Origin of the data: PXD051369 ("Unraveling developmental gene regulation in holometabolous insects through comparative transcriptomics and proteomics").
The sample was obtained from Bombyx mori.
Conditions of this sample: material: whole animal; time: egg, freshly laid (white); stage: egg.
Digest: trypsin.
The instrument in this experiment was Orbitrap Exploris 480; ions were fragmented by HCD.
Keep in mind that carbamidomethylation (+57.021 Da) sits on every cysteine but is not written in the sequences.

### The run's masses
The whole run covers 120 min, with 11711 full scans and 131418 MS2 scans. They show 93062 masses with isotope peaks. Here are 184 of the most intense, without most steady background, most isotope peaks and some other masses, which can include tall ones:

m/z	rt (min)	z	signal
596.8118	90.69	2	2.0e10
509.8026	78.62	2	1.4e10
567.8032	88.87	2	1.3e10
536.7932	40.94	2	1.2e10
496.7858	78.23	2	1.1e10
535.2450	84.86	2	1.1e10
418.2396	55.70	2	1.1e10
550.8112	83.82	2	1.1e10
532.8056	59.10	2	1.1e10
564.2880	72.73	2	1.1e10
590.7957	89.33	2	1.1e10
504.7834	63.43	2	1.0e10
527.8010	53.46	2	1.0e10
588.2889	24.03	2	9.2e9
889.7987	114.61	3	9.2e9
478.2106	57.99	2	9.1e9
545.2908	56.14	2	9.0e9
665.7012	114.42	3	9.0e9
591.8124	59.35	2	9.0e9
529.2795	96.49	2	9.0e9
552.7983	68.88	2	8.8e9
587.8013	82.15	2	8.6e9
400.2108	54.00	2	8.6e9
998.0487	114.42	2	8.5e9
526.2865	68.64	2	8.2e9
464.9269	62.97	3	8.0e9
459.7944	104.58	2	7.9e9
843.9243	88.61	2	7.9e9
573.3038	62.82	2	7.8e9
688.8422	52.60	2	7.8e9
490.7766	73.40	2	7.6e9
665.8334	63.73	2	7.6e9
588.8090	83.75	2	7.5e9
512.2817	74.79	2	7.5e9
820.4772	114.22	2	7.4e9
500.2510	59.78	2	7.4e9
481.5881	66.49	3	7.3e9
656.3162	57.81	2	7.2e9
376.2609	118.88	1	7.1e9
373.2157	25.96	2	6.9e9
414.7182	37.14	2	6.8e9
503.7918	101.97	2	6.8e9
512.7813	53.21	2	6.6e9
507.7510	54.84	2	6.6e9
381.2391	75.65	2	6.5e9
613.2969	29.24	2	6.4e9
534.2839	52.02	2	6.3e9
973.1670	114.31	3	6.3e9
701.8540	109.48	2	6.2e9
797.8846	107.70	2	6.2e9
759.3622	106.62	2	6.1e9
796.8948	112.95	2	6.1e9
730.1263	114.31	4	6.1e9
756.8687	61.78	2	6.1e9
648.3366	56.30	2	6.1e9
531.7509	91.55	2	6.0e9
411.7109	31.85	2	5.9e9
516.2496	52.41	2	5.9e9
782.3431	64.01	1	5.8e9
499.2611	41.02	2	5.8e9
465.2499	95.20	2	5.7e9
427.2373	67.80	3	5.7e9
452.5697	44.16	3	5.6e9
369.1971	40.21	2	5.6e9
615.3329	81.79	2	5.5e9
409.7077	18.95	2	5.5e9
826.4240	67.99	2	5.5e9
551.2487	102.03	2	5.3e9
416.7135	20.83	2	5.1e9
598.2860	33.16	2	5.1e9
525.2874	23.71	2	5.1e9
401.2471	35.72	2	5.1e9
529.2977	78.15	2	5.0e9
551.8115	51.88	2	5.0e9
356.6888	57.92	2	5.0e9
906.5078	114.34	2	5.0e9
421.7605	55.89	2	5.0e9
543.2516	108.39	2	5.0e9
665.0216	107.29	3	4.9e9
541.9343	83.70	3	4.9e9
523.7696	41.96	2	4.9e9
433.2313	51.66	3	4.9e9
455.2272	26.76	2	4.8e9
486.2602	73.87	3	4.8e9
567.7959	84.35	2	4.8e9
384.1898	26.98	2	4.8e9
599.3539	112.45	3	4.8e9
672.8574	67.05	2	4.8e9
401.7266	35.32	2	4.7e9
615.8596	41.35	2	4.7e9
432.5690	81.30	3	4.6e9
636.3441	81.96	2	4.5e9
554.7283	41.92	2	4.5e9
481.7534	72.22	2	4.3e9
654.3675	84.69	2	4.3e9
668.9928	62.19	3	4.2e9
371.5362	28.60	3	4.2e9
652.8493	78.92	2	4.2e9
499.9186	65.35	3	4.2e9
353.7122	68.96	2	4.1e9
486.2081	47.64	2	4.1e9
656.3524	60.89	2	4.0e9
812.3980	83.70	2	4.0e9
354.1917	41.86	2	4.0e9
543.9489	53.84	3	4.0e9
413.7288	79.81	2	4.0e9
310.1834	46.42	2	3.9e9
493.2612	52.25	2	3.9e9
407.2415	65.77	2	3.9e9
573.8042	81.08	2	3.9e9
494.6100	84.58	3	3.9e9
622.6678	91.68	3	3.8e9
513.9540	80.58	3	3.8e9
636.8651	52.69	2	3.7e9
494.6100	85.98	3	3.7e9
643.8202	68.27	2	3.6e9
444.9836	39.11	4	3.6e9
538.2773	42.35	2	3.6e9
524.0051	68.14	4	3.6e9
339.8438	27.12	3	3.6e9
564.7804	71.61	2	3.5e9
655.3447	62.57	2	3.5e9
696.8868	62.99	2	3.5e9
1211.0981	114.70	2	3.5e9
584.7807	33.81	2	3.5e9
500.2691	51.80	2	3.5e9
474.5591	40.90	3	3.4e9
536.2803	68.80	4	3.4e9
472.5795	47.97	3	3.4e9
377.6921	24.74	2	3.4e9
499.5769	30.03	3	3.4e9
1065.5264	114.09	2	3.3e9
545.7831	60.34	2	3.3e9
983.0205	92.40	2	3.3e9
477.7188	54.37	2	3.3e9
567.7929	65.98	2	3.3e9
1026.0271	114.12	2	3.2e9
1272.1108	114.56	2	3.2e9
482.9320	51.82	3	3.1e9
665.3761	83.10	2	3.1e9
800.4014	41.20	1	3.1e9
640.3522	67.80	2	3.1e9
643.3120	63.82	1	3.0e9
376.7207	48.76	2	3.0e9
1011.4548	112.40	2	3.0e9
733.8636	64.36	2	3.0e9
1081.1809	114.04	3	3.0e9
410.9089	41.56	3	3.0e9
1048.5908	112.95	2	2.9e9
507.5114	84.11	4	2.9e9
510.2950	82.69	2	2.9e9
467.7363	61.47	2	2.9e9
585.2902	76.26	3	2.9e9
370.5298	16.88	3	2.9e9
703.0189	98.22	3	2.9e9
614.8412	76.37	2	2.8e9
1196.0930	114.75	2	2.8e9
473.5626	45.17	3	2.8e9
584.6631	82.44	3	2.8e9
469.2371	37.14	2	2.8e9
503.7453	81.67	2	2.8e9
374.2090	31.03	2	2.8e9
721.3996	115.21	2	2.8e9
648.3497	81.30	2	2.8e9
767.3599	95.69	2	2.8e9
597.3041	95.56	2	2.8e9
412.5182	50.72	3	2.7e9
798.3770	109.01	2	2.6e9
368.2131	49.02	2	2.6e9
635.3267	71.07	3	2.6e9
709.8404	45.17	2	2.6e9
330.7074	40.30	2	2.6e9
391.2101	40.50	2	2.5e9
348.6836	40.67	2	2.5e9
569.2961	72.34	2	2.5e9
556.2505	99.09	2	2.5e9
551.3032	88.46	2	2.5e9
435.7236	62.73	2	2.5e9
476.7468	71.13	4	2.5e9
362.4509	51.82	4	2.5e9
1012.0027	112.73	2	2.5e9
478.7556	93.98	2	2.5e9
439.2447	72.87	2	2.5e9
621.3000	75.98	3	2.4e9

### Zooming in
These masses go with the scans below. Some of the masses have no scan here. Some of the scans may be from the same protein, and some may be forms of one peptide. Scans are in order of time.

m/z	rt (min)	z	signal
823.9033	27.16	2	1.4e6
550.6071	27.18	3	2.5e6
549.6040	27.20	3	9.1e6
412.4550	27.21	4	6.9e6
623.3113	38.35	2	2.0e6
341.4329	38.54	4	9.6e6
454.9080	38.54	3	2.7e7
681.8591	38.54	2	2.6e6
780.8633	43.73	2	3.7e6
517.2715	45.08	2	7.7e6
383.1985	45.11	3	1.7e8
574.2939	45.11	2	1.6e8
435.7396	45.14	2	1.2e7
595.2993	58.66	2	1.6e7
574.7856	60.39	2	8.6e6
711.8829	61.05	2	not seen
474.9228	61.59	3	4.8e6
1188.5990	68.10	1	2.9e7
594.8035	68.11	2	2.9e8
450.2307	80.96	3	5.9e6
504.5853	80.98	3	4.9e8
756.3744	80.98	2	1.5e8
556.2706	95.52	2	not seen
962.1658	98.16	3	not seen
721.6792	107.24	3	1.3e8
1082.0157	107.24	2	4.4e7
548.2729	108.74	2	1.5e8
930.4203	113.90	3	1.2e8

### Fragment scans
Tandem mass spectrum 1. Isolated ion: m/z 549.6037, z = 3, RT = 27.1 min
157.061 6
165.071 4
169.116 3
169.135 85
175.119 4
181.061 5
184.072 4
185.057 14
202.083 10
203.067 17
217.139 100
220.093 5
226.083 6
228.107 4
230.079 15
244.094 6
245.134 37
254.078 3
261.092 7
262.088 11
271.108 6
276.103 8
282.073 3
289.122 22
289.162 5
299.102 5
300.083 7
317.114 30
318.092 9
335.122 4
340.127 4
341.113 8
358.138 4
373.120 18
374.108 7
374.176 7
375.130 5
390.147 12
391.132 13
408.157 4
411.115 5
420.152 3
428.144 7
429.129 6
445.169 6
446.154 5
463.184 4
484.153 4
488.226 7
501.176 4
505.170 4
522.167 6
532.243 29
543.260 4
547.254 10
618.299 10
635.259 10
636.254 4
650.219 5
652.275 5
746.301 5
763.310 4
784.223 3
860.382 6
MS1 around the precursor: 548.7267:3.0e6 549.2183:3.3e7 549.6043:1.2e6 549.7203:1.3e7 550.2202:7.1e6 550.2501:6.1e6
Fragment ions: y1 at 175.119; y2 at 289.162; y4 at 547.254; y7 at 860.382
Possible peptides:
1) KSSHTFVNQAEENR (highly likely)

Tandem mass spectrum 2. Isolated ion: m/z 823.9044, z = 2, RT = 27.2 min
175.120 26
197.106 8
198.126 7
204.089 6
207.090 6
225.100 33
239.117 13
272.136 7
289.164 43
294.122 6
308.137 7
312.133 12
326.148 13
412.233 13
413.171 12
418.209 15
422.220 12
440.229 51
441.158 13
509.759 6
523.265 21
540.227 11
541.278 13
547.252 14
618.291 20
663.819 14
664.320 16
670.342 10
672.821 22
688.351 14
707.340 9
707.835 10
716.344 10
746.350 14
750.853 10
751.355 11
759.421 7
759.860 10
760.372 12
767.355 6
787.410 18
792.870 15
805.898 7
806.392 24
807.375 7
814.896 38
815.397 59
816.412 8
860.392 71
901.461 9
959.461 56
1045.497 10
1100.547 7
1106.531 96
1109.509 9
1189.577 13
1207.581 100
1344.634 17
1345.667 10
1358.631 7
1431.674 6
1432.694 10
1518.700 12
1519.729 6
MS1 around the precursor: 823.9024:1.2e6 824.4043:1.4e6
The same neutral mass as scan 1, at another charge and at about the same time. Shared peaks include scan 1's y1, y2, y4 and y7.
Fragment ions: y1 at 175.120; y2 at 289.164; y3 at 418.209; y4 at 547.252; y5 at 618.291; y6 at 746.350; y7 at 860.392; y8 at 959.461; y9 at 1106.531; y10 at 1207.581; y11 at 1344.634; y11++ at 672.821; y12 at 1431.674; y12++ at 716.344; y13 at 1518.700; y13++ at 759.860; b4 at 440.229; b5 at 541.278; b6 at 688.351; b7 at 787.410; b8 at 901.461; b10 at 1100.547; b12 at 1358.631; y2-NH3 at 272.136; y10-H2O at 1189.577; y11-H2O++ at 663.819; y12-H2O++ at 707.340; y12-NH3++ at 707.835; y13-H2O++ at 750.853; b2-H2O at 198.126; b4-H2O at 422.220; b5-H2O at 523.265; b6-H2O at 670.342; a4 at 412.233; a7 at 759.421; precursor-H2O++ at 814.896; precursor-NH3++ at 815.397; int. SH-CO at 197.106; int. SH-H2O at 207.090; int. SH at 225.100; int. HT at 239.117; int. SSH-H2O at 294.122; int. SHT-H2O at 308.137; int. SSH at 312.133; int. SHT at 326.148; y11-H2O++ iso1 at 664.320; y13-H2O++ iso1 at 751.355
Possible peptides:
1) KSSHTFVNQAEENR (almost certain)

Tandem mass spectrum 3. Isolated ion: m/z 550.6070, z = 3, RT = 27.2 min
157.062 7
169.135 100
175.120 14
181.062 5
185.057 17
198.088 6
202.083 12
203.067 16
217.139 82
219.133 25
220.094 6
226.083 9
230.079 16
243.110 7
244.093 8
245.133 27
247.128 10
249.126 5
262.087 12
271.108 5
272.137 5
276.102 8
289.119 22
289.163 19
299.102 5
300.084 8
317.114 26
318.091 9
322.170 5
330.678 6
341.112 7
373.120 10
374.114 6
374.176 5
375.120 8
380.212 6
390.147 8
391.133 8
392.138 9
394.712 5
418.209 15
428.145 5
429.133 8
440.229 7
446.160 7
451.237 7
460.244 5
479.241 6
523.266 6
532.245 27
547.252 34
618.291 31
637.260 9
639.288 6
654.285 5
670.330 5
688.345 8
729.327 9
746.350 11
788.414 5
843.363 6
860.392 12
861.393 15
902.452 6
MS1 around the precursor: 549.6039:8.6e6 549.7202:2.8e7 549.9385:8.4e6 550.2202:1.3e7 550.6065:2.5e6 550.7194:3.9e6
Fragment ions: y1 at 175.120; y2 at 289.163; y3 at 418.209; y4 at 547.252; y5 at 618.291; y6 at 746.350; y7 at 860.392; b4 at 440.229; b6 at 688.345; b8++ at 451.237; y2-NH3 at 272.137; y6-NH3 at 729.327; y7-NH3 at 843.363; b5-H2O at 523.266; b6-H2O at 670.330; y7 iso1 at 861.393
Possible peptides:
1) KSSHTFVNQAEENR selected as M+3 (almost certain)

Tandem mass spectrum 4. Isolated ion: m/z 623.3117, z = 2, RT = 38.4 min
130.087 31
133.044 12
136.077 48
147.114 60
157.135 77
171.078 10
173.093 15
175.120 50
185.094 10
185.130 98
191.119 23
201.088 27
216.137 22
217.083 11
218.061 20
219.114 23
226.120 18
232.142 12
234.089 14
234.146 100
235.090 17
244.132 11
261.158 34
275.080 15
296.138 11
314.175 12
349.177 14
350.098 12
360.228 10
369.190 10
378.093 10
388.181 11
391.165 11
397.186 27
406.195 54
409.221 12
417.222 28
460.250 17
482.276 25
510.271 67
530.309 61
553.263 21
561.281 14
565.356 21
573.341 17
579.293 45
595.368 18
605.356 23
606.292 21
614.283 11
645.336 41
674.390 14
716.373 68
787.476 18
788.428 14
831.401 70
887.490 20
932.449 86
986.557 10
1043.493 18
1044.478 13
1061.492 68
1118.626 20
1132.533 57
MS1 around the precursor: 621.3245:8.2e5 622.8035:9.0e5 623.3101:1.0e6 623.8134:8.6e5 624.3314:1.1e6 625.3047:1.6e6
Fragment ions: y1 at 175.120; y3 at 417.222; y4 at 530.309; y5 at 645.336; y6 at 716.373; y7 at 831.401; y8 at 932.449; y9 at 1061.492; y10 at 1132.533; b2 at 185.130; b3 at 314.175; a2 at 157.135; int. AE-CO at 173.093; int. AE at 201.088; int. TD at 217.083
Possible peptides:
1) IAETDADINQR (almost certain)

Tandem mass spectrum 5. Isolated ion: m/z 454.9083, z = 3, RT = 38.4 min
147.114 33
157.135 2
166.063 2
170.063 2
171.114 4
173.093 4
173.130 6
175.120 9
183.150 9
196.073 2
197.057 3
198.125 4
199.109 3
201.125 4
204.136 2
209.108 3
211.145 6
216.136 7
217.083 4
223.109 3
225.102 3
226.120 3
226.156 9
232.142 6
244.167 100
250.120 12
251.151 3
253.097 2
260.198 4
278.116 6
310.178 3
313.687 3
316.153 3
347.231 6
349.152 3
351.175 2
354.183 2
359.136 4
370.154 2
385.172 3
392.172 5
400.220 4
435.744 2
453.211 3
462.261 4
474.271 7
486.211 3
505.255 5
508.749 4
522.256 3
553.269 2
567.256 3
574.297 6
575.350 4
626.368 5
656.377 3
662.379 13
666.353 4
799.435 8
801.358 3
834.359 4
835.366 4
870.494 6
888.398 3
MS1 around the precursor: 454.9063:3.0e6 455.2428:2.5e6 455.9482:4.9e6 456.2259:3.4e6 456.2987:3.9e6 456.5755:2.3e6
Fragment ions: y1 at 147.114; y2 at 260.198; y3 at 347.231; y4 at 462.261; y5 at 575.350; y6 at 662.379; y7 at 799.435; y7++ at 400.220; y8++ at 435.744; y10++ at 574.297; b2 at 216.136; b6++ at 351.175; b9++ at 508.749; b2-H2O at 198.125; b2-NH3 at 199.109; int. SLD at 316.153; int. NYA at 349.152; int. HSLD at 453.211; int. NYAH at 486.211
Possible peptides:
1) SKNYAHSLDSIK (almost certain)

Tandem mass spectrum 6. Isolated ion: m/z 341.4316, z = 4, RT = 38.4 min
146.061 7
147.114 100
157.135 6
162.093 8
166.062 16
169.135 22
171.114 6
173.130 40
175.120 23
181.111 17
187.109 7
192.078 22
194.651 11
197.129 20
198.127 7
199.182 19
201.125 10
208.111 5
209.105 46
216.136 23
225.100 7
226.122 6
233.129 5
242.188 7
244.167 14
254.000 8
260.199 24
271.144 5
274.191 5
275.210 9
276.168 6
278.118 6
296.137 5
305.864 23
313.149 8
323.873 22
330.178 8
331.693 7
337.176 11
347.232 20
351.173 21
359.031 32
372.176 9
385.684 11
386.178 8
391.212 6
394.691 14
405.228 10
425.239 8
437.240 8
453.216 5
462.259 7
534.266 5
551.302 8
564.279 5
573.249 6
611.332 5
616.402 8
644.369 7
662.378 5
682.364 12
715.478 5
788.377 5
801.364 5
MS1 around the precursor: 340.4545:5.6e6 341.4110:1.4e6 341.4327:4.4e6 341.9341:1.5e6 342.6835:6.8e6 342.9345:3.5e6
The same neutral mass as scan 5, at another charge and at about the same time. The peaks in common include scan 5's b2, b6++, y1, y2, y3, y4 and y6.
Fragment ions: y1 at 147.114; y2 at 260.199; y3 at 347.232; y4 at 462.259; y6 at 662.378; y6++ at 331.693; b2 at 216.136; b3 at 330.178; b5 at 564.279; b6++ at 351.173; b7 at 788.377; b7++ at 394.691; y2-H2O at 242.188; y6-H2O at 644.369; y7-H2O++ at 391.212; b2-H2O at 198.127; b3-NH3 at 313.149; b7-H2O++ at 385.684; b7-NH3++ at 386.178; precursor-NH3++++ at 337.176; int. AHS at 296.137; int. HSLD at 453.216
Possible peptides:
1) SKNYAHSLDSIK (almost certain)

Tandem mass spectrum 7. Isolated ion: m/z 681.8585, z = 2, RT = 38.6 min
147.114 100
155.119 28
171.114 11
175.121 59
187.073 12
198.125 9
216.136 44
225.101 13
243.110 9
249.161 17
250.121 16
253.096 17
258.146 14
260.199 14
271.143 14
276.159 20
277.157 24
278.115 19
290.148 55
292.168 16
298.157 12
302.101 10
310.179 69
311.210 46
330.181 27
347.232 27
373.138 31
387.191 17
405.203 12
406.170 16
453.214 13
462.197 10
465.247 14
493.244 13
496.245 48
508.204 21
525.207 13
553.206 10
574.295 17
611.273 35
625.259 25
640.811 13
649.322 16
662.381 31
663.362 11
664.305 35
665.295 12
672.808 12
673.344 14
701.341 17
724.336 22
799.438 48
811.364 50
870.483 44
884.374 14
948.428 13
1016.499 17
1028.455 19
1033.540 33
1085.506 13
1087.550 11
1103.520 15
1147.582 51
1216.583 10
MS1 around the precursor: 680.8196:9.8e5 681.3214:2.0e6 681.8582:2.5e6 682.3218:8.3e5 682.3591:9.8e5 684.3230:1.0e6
Same neutral mass as scan 5, in a different charge state and at about the same time. Recurring here: that scan's b2, y1, y2, y3, y6, y7 and y10++.
Fragment ions: y1 at 147.114; y2 at 260.199; y3 at 347.232; y6 at 662.381; y7 at 799.438; y8 at 870.483; y9 at 1033.540; y10 at 1147.582; y10++ at 574.295; b2 at 216.136; b3 at 330.181; b4 at 493.244; b6 at 701.341; b10 at 1103.520; b2-H2O at 198.125; b10-H2O at 1085.506; a4 at 465.247; precursor-NH3++ at 673.344; int. HSLD at 453.214
Possible peptides:
1) SKNYAHSLDSIK (almost certain)

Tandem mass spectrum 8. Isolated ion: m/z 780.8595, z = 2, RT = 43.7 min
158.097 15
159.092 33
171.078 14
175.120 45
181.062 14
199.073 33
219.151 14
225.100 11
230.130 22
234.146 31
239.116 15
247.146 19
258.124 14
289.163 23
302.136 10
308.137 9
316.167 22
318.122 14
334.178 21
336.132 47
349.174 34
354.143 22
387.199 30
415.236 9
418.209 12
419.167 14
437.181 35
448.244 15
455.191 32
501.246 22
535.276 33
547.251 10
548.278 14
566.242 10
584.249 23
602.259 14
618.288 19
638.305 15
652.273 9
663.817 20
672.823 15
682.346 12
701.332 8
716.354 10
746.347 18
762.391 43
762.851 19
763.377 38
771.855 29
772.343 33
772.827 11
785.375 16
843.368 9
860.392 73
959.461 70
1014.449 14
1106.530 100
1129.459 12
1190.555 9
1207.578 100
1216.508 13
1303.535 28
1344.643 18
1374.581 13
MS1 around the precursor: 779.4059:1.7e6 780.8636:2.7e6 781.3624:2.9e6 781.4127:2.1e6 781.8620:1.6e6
Relative to scan 1, this peptide measures about 86.08 Da lighter. The peaks in common include that scan's y1, y2, y4 and y7.
Fragment ions: y1 at 175.120; y2 at 289.163; y3 at 418.209; y4 at 547.251; y5 at 618.288; y6 at 746.347; y7 at 860.392; y8 at 959.461; y9 at 1106.530; y10 at 1207.578; y11 at 1344.643; y11++ at 672.823; b3 at 354.143; b4 at 455.191; b5 at 602.259; b6 at 701.332; y7-NH3 at 843.368; y10-NH3 at 1190.555; y11-H2O++ at 663.817; b2-H2O at 199.073; b3-H2O at 336.132; b4-H2O at 437.181; b5-H2O at 584.249; precursor-H2O++ at 771.855; precursor-NH3++ at 772.343; int. FV-CO at 219.151; int. SH at 225.100; int. HT at 239.116; int. FV at 247.146
Possible peptides:
1) [+42.0106]-SSHTFVNQAEENR (highly likely)

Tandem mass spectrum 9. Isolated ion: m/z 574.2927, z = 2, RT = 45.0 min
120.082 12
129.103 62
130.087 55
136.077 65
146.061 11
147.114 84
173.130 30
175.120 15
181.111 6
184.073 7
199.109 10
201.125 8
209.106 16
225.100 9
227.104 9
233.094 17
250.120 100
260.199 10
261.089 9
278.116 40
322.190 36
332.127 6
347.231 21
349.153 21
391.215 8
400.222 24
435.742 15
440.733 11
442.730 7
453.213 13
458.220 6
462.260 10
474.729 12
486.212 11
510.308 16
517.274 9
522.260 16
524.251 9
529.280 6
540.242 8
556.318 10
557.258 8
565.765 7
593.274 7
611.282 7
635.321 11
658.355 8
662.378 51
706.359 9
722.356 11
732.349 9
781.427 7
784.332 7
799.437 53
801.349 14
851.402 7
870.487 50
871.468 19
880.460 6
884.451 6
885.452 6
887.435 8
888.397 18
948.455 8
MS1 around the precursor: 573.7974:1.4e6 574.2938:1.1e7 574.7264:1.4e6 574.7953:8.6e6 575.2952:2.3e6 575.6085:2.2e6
Relative to scan 6, this peptide measures about 215.13 Da lighter. Shared peaks include that scan's y1, y2, y3, y4 and y6. Moved by the same mass: scan 6's b5 to 349.153 (b3 here).
Fragment ions: y1 at 147.114; y2 at 260.199; y3 at 347.231; y4 at 462.260; y6 at 662.378; y7 at 799.437; y7++ at 400.222; y8++ at 435.742; y9++ at 517.274; b2 at 278.116; b3 at 349.153; b4 at 486.212; b8 at 888.397; y1-H2O at 129.103; y1-NH3 at 130.087; y7-H2O at 781.427; y7-H2O++ at 391.215; b2-NH3 at 261.089; b3-NH3 at 332.127; b7-NH3 at 784.332; a2 at 250.120; a4 at 458.220; int. AH-CO at 181.111; int. AH at 209.106; int. HS at 225.100; int. HSLD at 453.213; imm(Y) at 136.077
Possible peptides:
1) NYAHSLDSIK (almost certain)
Probably mixed in: SIPESLNNM[+15.9949]K (2+, m/z 574.79): b2 at 201.125; y5 at 635.321; y6 at 722.356; y7 at 851.402; y8 at 948.455

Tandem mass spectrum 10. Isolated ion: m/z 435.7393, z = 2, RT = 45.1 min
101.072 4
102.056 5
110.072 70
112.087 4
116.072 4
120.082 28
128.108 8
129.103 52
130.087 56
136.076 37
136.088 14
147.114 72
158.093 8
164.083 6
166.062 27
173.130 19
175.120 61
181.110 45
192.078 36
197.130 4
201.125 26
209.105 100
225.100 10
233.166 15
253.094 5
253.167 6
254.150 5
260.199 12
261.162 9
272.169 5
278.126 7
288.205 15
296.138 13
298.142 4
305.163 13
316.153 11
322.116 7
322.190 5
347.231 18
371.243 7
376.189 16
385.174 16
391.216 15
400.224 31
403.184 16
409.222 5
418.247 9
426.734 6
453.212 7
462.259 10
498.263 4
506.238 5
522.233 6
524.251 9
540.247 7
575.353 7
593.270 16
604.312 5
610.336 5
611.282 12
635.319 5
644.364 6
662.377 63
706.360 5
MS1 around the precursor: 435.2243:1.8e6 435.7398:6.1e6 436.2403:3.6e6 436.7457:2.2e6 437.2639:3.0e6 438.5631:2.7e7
Compared with scan 9, this peptide measures about 277.11 Da lighter. The two peak together, so the shorter may have broken off the longer in the ion source. Recurring here: that scan's y1, y2, y3, y4, y6 and y7++. Shifted by that mass: that scan's b4 to 209.105 (b2 here), b8 to 611.282 (b6 here).
Fragment ions: y1 at 147.114; y2 at 260.199; y3 at 347.231; y4 at 462.259; y6 at 662.377; y7++ at 400.224; b2 at 209.105; b3 at 296.138; b4 at 409.222; b5 at 524.251; b6 at 611.282; y1-H2O at 129.103; y1-NH3 at 130.087; y6-H2O at 644.364; b3-H2O at 278.126; b4-H2O at 391.216; b5-H2O at 506.238; b6-H2O at 593.270; b7-H2O at 706.360; a2 at 181.110; precursor-H2O++ at 426.734; int. SL-CO at 173.130; int. SL at 201.125; int. HS at 225.100; int. SLD-H2O at 298.142; int. SLD at 316.153; int. SLDS at 403.184; int. HSLD at 453.212; imm(H) at 110.072
Possible peptides:
1) AHSLDSIK (almost certain)

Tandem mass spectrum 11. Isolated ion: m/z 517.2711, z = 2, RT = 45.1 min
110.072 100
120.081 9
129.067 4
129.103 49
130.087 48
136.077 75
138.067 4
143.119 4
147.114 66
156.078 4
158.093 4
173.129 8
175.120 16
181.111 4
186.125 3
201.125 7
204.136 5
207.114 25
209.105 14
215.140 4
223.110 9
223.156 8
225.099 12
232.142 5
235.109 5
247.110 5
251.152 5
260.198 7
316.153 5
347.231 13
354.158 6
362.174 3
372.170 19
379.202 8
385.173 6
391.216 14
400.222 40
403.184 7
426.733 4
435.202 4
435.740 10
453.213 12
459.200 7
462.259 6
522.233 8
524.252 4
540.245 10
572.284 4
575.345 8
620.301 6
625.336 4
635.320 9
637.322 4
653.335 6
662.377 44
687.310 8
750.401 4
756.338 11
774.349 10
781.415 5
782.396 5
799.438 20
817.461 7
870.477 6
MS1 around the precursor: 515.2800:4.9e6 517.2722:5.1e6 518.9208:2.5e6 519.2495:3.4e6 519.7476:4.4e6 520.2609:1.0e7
Against scan 9, this peptide measures about 114.04 Da lighter. The two peak together, so the shorter may have broken off the longer in the ion source. Shared peaks include scan 9's y1, y2, y3, y4, y6, y7, y7++ and y8++. Shifted by that mass: that scan's b3 to 235.109 (b2 here), b4 to 372.170 (b3 here), b8 to 774.349 (b7 here).
Fragment ions: y1 at 147.114; y2 at 260.198; y3 at 347.231; y4 at 462.259; y5 at 575.345; y6 at 662.377; y7 at 799.438; y7++ at 400.222; y8 at 870.477; y8++ at 435.740; b2 at 235.109; b3 at 372.170; b4 at 459.200; b5 at 572.284; b6 at 687.310; b7 at 774.349; y1-H2O at 129.103; y1-NH3 at 130.087; y7-H2O++ at 391.216; y8-H2O++ at 426.733; b3-H2O at 354.158; b7-H2O at 756.338; a2 at 207.114; int. SL-CO at 173.129; int. AH-CO at 181.111; int. SL at 201.125; int. AH at 209.105; int. HS at 225.099; int. SLD at 316.153; int. SLDS at 403.184; int. HSLD at 453.213; imm(H) at 110.072; imm(Y) at 136.077
Possible peptides:
1) YAHSLDSIK (almost certain)

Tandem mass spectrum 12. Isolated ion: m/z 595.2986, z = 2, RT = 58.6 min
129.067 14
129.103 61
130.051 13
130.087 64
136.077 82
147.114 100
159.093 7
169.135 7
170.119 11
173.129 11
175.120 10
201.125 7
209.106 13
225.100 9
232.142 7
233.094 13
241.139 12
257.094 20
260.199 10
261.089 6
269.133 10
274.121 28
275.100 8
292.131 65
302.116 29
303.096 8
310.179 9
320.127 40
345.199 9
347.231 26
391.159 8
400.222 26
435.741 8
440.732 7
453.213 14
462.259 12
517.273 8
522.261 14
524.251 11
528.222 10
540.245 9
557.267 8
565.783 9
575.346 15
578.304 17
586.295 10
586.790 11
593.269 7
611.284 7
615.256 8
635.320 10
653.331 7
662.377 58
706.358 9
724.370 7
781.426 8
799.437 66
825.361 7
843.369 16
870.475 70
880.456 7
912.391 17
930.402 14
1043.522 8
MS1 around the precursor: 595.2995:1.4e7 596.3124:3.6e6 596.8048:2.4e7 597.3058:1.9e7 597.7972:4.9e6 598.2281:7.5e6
Against scan 9, the neutral mass is about 42.01 Da heavier. Recurring here: scan 9's y2, y3, y4, y6, y7, y7++, y8++ and y9++. Moved by the same mass: that scan's b2 to 320.127, b4 to 528.222, b8 to 930.402.
Fragment ions: y1 at 147.114; y2 at 260.199; y3 at 347.231; y4 at 462.259; y5 at 575.346; y6 at 662.377; y7 at 799.437; y7++ at 400.222; y8 at 870.475; y8++ at 435.741; y9++ at 517.273; b2 at 320.127; b4 at 528.222; b5 at 615.256; b7 at 843.369; b8 at 930.402; y1-H2O at 129.103; y1-NH3 at 130.087; y7-H2O at 781.426; b2-H2O at 302.116; b2-NH3 at 303.096; b7-H2O at 825.361; b8-H2O at 912.391; a1 at 129.067; a2 at 292.131; precursor-H2O++ at 586.295; precursor-NH3++ at 586.790; int. SL-CO at 173.129; int. SL at 201.125; int. AH at 209.106; int. HS at 225.100; int. HSLD at 453.213; imm(Y) at 136.077
Possible peptides:
1) [+42.0106]-NYAHSLDSIK (highly likely)

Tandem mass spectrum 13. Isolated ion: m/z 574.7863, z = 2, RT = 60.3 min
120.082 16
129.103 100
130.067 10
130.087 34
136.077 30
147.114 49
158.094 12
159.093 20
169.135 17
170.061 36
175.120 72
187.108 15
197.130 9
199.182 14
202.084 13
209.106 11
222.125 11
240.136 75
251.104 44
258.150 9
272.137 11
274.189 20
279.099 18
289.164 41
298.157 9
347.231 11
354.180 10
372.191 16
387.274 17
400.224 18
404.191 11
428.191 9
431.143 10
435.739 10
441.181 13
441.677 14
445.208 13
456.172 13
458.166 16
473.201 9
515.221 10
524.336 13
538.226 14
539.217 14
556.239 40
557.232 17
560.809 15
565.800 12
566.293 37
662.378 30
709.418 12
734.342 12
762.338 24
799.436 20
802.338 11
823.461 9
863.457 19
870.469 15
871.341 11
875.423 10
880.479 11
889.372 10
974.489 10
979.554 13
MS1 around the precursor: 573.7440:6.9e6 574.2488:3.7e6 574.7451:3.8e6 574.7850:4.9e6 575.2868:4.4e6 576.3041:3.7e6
Compared with scan 9, this peptide measures about 0.99 Da heavier. Shared peaks include that scan's y1, y3, y6, y7, y7++ and y8++. Shifted by that mass: that scan's b2 to 279.099, b8 to 889.372.
Fragment ions: y1 at 147.114; y3 at 347.231; y6 at 662.378; y7 at 799.436; y7++ at 400.224; y8 at 870.469; y8++ at 435.739; b2 at 279.099; b7 at 802.338; b8 at 889.372; y1-H2O at 129.103; y1-NH3 at 130.087; a2 at 251.104; imm(Y) at 136.077
Possible peptides:
1) N[+0.9840]YAHSLDSIK (highly likely)

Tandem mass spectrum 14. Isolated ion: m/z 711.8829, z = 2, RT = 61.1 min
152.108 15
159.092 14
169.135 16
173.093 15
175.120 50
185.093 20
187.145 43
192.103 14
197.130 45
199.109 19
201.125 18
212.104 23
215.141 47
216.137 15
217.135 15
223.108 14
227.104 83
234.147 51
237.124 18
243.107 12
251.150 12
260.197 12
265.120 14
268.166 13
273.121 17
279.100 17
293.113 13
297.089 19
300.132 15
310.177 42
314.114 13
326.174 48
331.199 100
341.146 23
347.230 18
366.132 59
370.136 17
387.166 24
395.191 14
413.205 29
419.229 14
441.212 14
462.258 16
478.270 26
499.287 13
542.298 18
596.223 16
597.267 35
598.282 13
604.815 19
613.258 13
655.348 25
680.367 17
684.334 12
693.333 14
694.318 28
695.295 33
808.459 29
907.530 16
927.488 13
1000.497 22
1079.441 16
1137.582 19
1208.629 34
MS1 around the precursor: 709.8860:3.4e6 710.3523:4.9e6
Fragment ions: y2 at 310.177; y5 at 680.367; y6 at 808.459; y7 at 907.530; y9 at 1137.582; y10 at 1208.629; y10++ at 604.815; y11++ at 655.348; b2 at 215.141; b9 at 1000.497; b2-H2O at 197.130; b3-H2O at 268.166; a2 at 187.145; int. KEQI at 499.287
Possible peptides:
1) LTADDVKEQIYK (almost certain)

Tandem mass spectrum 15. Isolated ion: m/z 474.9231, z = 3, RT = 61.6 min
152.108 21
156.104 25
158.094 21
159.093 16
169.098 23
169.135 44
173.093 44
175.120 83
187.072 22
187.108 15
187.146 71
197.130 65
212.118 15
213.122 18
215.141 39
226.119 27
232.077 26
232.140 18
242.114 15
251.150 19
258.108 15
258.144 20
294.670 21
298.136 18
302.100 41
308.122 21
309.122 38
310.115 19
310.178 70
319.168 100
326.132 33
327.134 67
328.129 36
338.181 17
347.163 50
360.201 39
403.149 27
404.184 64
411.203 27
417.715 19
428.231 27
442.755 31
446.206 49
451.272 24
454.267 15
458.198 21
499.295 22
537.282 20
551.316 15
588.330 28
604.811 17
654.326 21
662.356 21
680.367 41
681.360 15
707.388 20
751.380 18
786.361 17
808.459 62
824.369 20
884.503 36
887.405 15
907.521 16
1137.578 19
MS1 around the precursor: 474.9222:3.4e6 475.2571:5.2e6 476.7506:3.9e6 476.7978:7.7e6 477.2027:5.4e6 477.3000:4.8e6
The same neutral mass as scan 14, in a different charge state. The peaks in common include that scan's b2, y2, y5, y6, y7, y9 and y10++.
Fragment ions: y2 at 310.178; y4 at 551.316; y5 at 680.367; y6 at 808.459; y7 at 907.521; y7++ at 454.267; y9 at 1137.578; y10++ at 604.811; b2 at 215.141; y5-H2O at 662.356; b2-H2O at 197.130; a2 at 187.146; int. ADD at 302.100; int. TADD at 403.149
Possible peptides:
1) LTADDVKEQIYK (almost certain)

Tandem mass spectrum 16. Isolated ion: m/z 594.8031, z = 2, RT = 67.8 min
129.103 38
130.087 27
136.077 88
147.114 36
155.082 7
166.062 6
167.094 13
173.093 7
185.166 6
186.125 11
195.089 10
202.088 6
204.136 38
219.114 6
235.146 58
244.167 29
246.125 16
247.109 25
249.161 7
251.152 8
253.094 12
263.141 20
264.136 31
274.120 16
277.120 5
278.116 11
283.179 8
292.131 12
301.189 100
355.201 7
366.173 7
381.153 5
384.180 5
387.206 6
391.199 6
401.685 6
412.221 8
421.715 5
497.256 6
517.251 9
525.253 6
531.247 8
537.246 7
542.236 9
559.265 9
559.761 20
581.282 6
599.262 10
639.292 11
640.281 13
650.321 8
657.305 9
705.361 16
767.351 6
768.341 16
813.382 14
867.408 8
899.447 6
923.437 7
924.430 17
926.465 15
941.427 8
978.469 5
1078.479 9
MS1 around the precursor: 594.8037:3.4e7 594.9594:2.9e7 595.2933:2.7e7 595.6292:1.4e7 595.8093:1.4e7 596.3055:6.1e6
Fragment ions: y1 at 147.114; y2 at 244.167; y5 at 650.321; y6 at 813.382; y7 at 926.465; b2 at 263.141; y1-H2O at 129.103; y1-NH3 at 130.087; y3-H2O at 355.201; a2 at 235.146; int. IYN at 391.199; imm(Y) at 136.077
Possible peptides:
1) YVIYNYEPK (almost certain)

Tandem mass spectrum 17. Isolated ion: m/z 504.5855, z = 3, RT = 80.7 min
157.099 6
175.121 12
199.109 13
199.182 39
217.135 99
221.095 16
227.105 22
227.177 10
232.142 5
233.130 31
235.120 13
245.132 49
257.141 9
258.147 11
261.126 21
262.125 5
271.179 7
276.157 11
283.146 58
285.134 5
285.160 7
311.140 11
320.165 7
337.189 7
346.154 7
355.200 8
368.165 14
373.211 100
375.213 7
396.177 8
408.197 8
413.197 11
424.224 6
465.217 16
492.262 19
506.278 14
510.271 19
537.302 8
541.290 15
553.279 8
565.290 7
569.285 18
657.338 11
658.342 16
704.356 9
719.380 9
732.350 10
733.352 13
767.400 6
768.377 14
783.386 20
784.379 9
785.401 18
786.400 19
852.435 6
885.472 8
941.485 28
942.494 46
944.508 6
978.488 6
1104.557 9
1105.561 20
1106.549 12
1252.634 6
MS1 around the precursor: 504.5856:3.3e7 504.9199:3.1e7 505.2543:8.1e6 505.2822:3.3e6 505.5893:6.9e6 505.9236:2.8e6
Fragment ions: y2 at 276.157; y3 at 373.211; y4 at 510.271; y5 at 657.338; y6 at 785.401; y8 at 941.485; y9 at 1104.557; b2 at 261.126; b3 at 408.197; y2-H2O at 258.147; y3-H2O at 355.200; y4-H2O at 492.262; y5-H2O++ at 320.165; y6-H2O at 767.400; y6-NH3 at 768.377; a2 at 233.130; int. GVQ at 285.160; int. FYG at 368.165; int. QFH at 413.197; int. PFYG at 465.217
Possible peptides:
1) YPFYGVQFHPEK (almost certain)

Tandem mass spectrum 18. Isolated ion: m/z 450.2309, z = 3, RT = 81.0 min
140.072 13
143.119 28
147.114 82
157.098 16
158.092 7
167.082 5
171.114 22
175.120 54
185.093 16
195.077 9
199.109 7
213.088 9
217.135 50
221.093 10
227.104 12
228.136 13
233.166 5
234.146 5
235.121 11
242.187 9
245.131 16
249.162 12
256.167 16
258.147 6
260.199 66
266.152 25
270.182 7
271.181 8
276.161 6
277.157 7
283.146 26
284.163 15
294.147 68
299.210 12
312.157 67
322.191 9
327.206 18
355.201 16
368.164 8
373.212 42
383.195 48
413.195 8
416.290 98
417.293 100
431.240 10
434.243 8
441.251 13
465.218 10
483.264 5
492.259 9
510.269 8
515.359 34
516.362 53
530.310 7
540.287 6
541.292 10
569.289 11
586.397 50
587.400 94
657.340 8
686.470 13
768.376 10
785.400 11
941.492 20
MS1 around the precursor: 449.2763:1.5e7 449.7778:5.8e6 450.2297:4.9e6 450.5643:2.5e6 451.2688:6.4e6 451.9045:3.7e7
Relative to scan 17, this peptide measures about 163.06 Da lighter. The two peak together, so the shorter may have broken off the longer in the ion source. Shared peaks include that scan's y2, y3, y4, y5, y6 and y8. Moved by the same mass: that scan's b3 to 245.131 (b2 here).
Fragment ions: y1 at 147.114; y2 at 276.161; y3 at 373.212; y4 at 510.269; y5 at 657.340; y6 at 785.400; y8 at 941.492; b2 at 245.131; b4 at 465.218; y2-H2O at 258.147; y3-H2O at 355.201; y4-H2O at 492.259; y6-NH3 at 768.376; a2 at 217.135
Possible peptides:
1) PFYGVQFHPEK (almost certain)

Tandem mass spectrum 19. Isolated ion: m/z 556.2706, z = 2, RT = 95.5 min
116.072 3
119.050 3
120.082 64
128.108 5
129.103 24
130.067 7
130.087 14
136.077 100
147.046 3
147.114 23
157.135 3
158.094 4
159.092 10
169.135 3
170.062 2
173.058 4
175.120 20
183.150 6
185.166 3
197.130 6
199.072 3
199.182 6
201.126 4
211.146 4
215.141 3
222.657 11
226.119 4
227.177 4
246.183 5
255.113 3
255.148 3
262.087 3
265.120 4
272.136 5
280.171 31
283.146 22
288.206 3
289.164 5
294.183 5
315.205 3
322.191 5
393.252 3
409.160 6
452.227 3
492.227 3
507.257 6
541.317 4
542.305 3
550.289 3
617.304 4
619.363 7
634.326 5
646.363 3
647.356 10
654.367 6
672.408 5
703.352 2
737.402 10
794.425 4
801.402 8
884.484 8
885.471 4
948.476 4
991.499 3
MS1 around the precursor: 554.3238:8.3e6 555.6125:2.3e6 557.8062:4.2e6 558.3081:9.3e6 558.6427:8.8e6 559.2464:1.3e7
Fragment ions: y1 at 147.114; y2 at 246.183; y3 at 393.252; y5 at 654.367; y6 at 801.402; y7 at 948.476; y1-H2O at 129.103; y1-NH3 at 130.087; y6-CH4SO at 737.402; a2 at 283.146; int. M[+15.9949]N at 262.087; int. FM[+15.9949]N at 409.160; imm(F) at 120.082; imm(Y) at 136.077
Possible peptides:
1) YFM[+15.9949]NFFVK (almost certain)

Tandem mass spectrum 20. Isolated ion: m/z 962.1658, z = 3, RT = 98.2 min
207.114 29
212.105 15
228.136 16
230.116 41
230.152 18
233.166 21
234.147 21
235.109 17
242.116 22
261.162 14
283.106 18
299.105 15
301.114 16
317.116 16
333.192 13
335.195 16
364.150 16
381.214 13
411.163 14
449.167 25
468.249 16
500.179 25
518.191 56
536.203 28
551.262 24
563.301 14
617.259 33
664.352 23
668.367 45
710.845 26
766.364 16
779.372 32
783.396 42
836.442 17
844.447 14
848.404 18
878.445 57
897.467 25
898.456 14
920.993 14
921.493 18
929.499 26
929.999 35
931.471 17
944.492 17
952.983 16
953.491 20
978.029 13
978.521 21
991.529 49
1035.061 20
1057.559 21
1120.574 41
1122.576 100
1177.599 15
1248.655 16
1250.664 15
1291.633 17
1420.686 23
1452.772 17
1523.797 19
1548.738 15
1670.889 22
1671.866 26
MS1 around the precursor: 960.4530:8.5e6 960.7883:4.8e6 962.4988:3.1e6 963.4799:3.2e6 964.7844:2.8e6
Fragment ions: none made
Possible peptides: not identified

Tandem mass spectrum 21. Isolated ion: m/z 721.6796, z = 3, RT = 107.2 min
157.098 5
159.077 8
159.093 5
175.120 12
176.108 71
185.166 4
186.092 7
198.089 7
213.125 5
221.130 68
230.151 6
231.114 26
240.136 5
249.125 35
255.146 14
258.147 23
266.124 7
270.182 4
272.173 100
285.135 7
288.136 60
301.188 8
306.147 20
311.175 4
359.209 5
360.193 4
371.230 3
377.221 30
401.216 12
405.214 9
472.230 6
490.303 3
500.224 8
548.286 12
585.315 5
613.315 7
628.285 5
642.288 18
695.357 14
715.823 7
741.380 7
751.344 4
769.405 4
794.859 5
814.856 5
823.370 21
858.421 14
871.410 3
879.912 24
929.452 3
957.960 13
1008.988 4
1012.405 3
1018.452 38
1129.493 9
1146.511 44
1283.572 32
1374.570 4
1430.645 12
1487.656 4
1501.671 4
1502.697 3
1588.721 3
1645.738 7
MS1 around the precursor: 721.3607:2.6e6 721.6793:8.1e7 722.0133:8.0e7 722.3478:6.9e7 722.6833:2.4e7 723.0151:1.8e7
Fragment ions: y1 at 175.120; y2 at 272.173; y3 at 401.216; y4 at 548.286; y5 at 695.357; y6 at 858.421; y7 at 1018.452; y8 at 1146.511; y9 at 1283.572; y9++ at 642.288; y10 at 1430.645; y10++ at 715.823; y11 at 1501.671; y11++ at 751.344; y12 at 1588.721; y12++ at 794.859; y13 at 1645.738; y13++ at 823.370; y14++ at 879.912; y15++ at 929.452; y16++ at 957.960; b2 at 249.125; b3 at 306.147; b4 at 405.214; y2-NH3 at 255.146; y8-NH3 at 1129.493; y13-NH3++ at 814.856; b2-H2O at 231.114; b3-H2O at 288.136; a2 at 221.130; a4 at 377.221; int. GV at 157.098; int. TG at 159.077; int. TGV-H2O at 240.136; int. TGV at 258.147; int. GVL at 270.182; int. FH at 285.135; int. TGVL at 371.230
Possible peptides:
1) FTGVLGSAFHQCYFFEPR (almost certain)

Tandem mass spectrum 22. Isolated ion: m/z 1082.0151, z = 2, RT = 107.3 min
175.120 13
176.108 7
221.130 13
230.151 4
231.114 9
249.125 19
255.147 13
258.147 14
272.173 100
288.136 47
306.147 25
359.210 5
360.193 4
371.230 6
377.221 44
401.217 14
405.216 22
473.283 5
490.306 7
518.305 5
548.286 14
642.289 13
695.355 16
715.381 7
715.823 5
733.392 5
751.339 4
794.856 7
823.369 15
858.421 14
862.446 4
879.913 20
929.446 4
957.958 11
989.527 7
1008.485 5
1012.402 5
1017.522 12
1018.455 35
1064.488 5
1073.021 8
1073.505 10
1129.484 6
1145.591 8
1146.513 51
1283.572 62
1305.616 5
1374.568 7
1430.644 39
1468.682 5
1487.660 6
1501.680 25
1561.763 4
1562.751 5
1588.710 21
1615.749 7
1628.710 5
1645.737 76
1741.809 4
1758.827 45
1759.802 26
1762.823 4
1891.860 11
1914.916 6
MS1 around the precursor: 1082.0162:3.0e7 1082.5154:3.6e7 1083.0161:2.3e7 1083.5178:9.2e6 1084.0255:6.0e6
The same neutral mass as scan 21, in a different charge state and at about the same time. Shared peaks include scan 21's y11++, y12, y12++, y13, y13++, y14++, y15++ and y16++.
Fragment ions: y1 at 175.120; y2 at 272.173; y3 at 401.217; y4 at 548.286; y5 at 695.355; y6 at 858.421; y7 at 1018.455; y8 at 1146.513; y9 at 1283.572; y9++ at 642.289; y10 at 1430.644; y10++ at 715.823; y11 at 1501.680; y11++ at 751.339; y12 at 1588.710; y12++ at 794.856; y13 at 1645.737; y13++ at 823.369; y14 at 1758.827; y14++ at 879.913; y15++ at 929.446; y16 at 1914.916; y16++ at 957.958; y17++ at 1008.485; b2 at 249.125; b3 at 306.147; b4 at 405.216; b5 at 518.305; b8 at 733.392; b10 at 1017.522; b11 at 1145.591; b12 at 1305.616; b13 at 1468.682; b14 at 1615.749; b15 at 1762.823; b16 at 1891.860; y2-NH3 at 255.147; y8-NH3 at 1129.484; y13-NH3 at 1628.710; b2-H2O at 231.114; b3-H2O at 288.136; b8-H2O at 715.381; b9-H2O at 862.446; a2 at 221.130; a4 at 377.221; a5 at 490.306; a10 at 989.527; precursor-H2O++ at 1073.021; precursor-NH3++ at 1073.505; int. TGV at 258.147; int. TGVL at 371.230
Possible peptides:
1) FTGVLGSAFHQCYFFEPR (almost certain)

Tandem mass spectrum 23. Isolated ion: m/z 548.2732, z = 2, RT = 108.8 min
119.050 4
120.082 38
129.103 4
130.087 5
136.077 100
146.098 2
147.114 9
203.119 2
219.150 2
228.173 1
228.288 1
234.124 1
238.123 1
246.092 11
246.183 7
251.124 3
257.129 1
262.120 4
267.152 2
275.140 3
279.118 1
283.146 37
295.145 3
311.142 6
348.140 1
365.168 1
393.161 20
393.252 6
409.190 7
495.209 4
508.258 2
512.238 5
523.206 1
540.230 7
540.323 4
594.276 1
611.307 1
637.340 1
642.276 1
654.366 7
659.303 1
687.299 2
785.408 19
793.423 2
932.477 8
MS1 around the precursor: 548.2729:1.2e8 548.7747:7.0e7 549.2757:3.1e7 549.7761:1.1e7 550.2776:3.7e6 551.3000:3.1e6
Relative to scan 19, the neutral mass is about 15.99 Da lighter. The peaks in common include scan 19's y1, y2, y3 and y5. Shifted by that mass: that scan's y6 to 785.408, y7 to 932.477.
Fragment ions: y1 at 147.114; y2 at 246.183; y3 at 393.252; y4 at 540.323; y5 at 654.366; y6 at 785.408; y7 at 932.477; b2 at 311.142; y1-H2O at 129.103; y1-NH3 at 130.087; y2-H2O at 228.173; y5-NH3 at 637.340; a2 at 283.146; int. NF-CO at 234.124; int. MN at 246.092; int. FM-CO at 251.124; int. NF at 262.120; int. FF-CO at 267.152; int. FM at 279.118; int. FF at 295.145; int. FMN at 393.161; int. NFF at 409.190; int. NFFV at 508.258; int. FMNF at 540.230; imm(F) at 120.082; imm(Y) at 136.077
Possible peptides:
1) YFMNFFVK (almost certain)

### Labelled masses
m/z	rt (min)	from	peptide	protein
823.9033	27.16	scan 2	KSSHTFVNQAEENR	folate gamma-glutamyl hydrolase (A0A8R2R0W1)
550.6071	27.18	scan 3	KSSHTFVNQAEENR selected as M+3	folate gamma-glutamyl hydrolase (A0A8R2R0W1)
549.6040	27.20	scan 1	KSSHTFVNQAEENR	folate gamma-glutamyl hydrolase (A0A8R2R0W1)
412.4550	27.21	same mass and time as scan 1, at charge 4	KSSHTFVNQAEENR	folate gamma-glutamyl hydrolase (A0A8R2R0W1)
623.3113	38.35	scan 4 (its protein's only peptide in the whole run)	IAETDADINQR	17S U2 SnRNP complex component HTATSF1 (A0A8R2AFY2) (rests on one peptide)
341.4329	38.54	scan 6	SKNYAHSLDSIK	folate gamma-glutamyl hydrolase (A0A8R2R0W1)
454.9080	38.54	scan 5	SKNYAHSLDSIK	folate gamma-glutamyl hydrolase (A0A8R2R0W1)
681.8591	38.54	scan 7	SKNYAHSLDSIK	folate gamma-glutamyl hydrolase (A0A8R2R0W1)
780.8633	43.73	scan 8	[+42.0106]-SSHTFVNQAEENR	folate gamma-glutamyl hydrolase (A0A8R2R0W1)
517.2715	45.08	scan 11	YAHSLDSIK	folate gamma-glutamyl hydrolase (A0A8R2R0W1)
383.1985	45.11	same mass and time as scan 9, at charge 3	NYAHSLDSIK	folate gamma-glutamyl hydrolase (A0A8R2R0W1)
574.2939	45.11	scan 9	NYAHSLDSIK	folate gamma-glutamyl hydrolase (A0A8R2R0W1)
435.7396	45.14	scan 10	AHSLDSIK	folate gamma-glutamyl hydrolase (A0A8R2R0W1)
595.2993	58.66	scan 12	[+42.0106]-NYAHSLDSIK	folate gamma-glutamyl hydrolase (A0A8R2R0W1)
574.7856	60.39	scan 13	N[+0.9840]YAHSLDSIK	folate gamma-glutamyl hydrolase (A0A8R2R0W1)
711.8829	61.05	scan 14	LTADDVKEQIYK	RpS13
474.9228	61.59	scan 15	LTADDVKEQIYK	RpS13
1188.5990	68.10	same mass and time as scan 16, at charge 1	YVIYNYEPK	folate gamma-glutamyl hydrolase (A0A8R2R0W1)
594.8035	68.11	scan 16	YVIYNYEPK	folate gamma-glutamyl hydrolase (A0A8R2R0W1)
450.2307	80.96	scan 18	PFYGVQFHPEK	folate gamma-glutamyl hydrolase (A0A8R2R0W1)
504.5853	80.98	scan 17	YPFYGVQFHPEK	folate gamma-glutamyl hydrolase (A0A8R2R0W1)
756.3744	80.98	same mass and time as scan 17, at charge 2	YPFYGVQFHPEK	folate gamma-glutamyl hydrolase (A0A8R2R0W1)
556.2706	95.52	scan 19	YFM[+15.9949]NFFVK	folate gamma-glutamyl hydrolase (A0A8R2R0W1)
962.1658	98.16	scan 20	not assigned	-
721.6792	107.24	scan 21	FTGVLGSAFHQCYFFEPR	folate gamma-glutamyl hydrolase (A0A8R2R0W1)
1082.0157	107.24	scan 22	FTGVLGSAFHQCYFFEPR	folate gamma-glutamyl hydrolase (A0A8R2R0W1)
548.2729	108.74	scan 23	YFMNFFVK	folate gamma-glutamyl hydrolase (A0A8R2R0W1)
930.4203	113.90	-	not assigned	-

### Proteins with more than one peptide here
- Scans 1, 2, 3, 5, 6, 7, 8, 9, 10, 11, 12, 13, 16, 17, 18, 19, 21, 22 and 23: 11 peptides of folate gamma-glutamyl hydrolase (A0A8R2R0W1). These scans cover residues 309-320, 328-339, 343-350 and 354-394 of its 399 residues.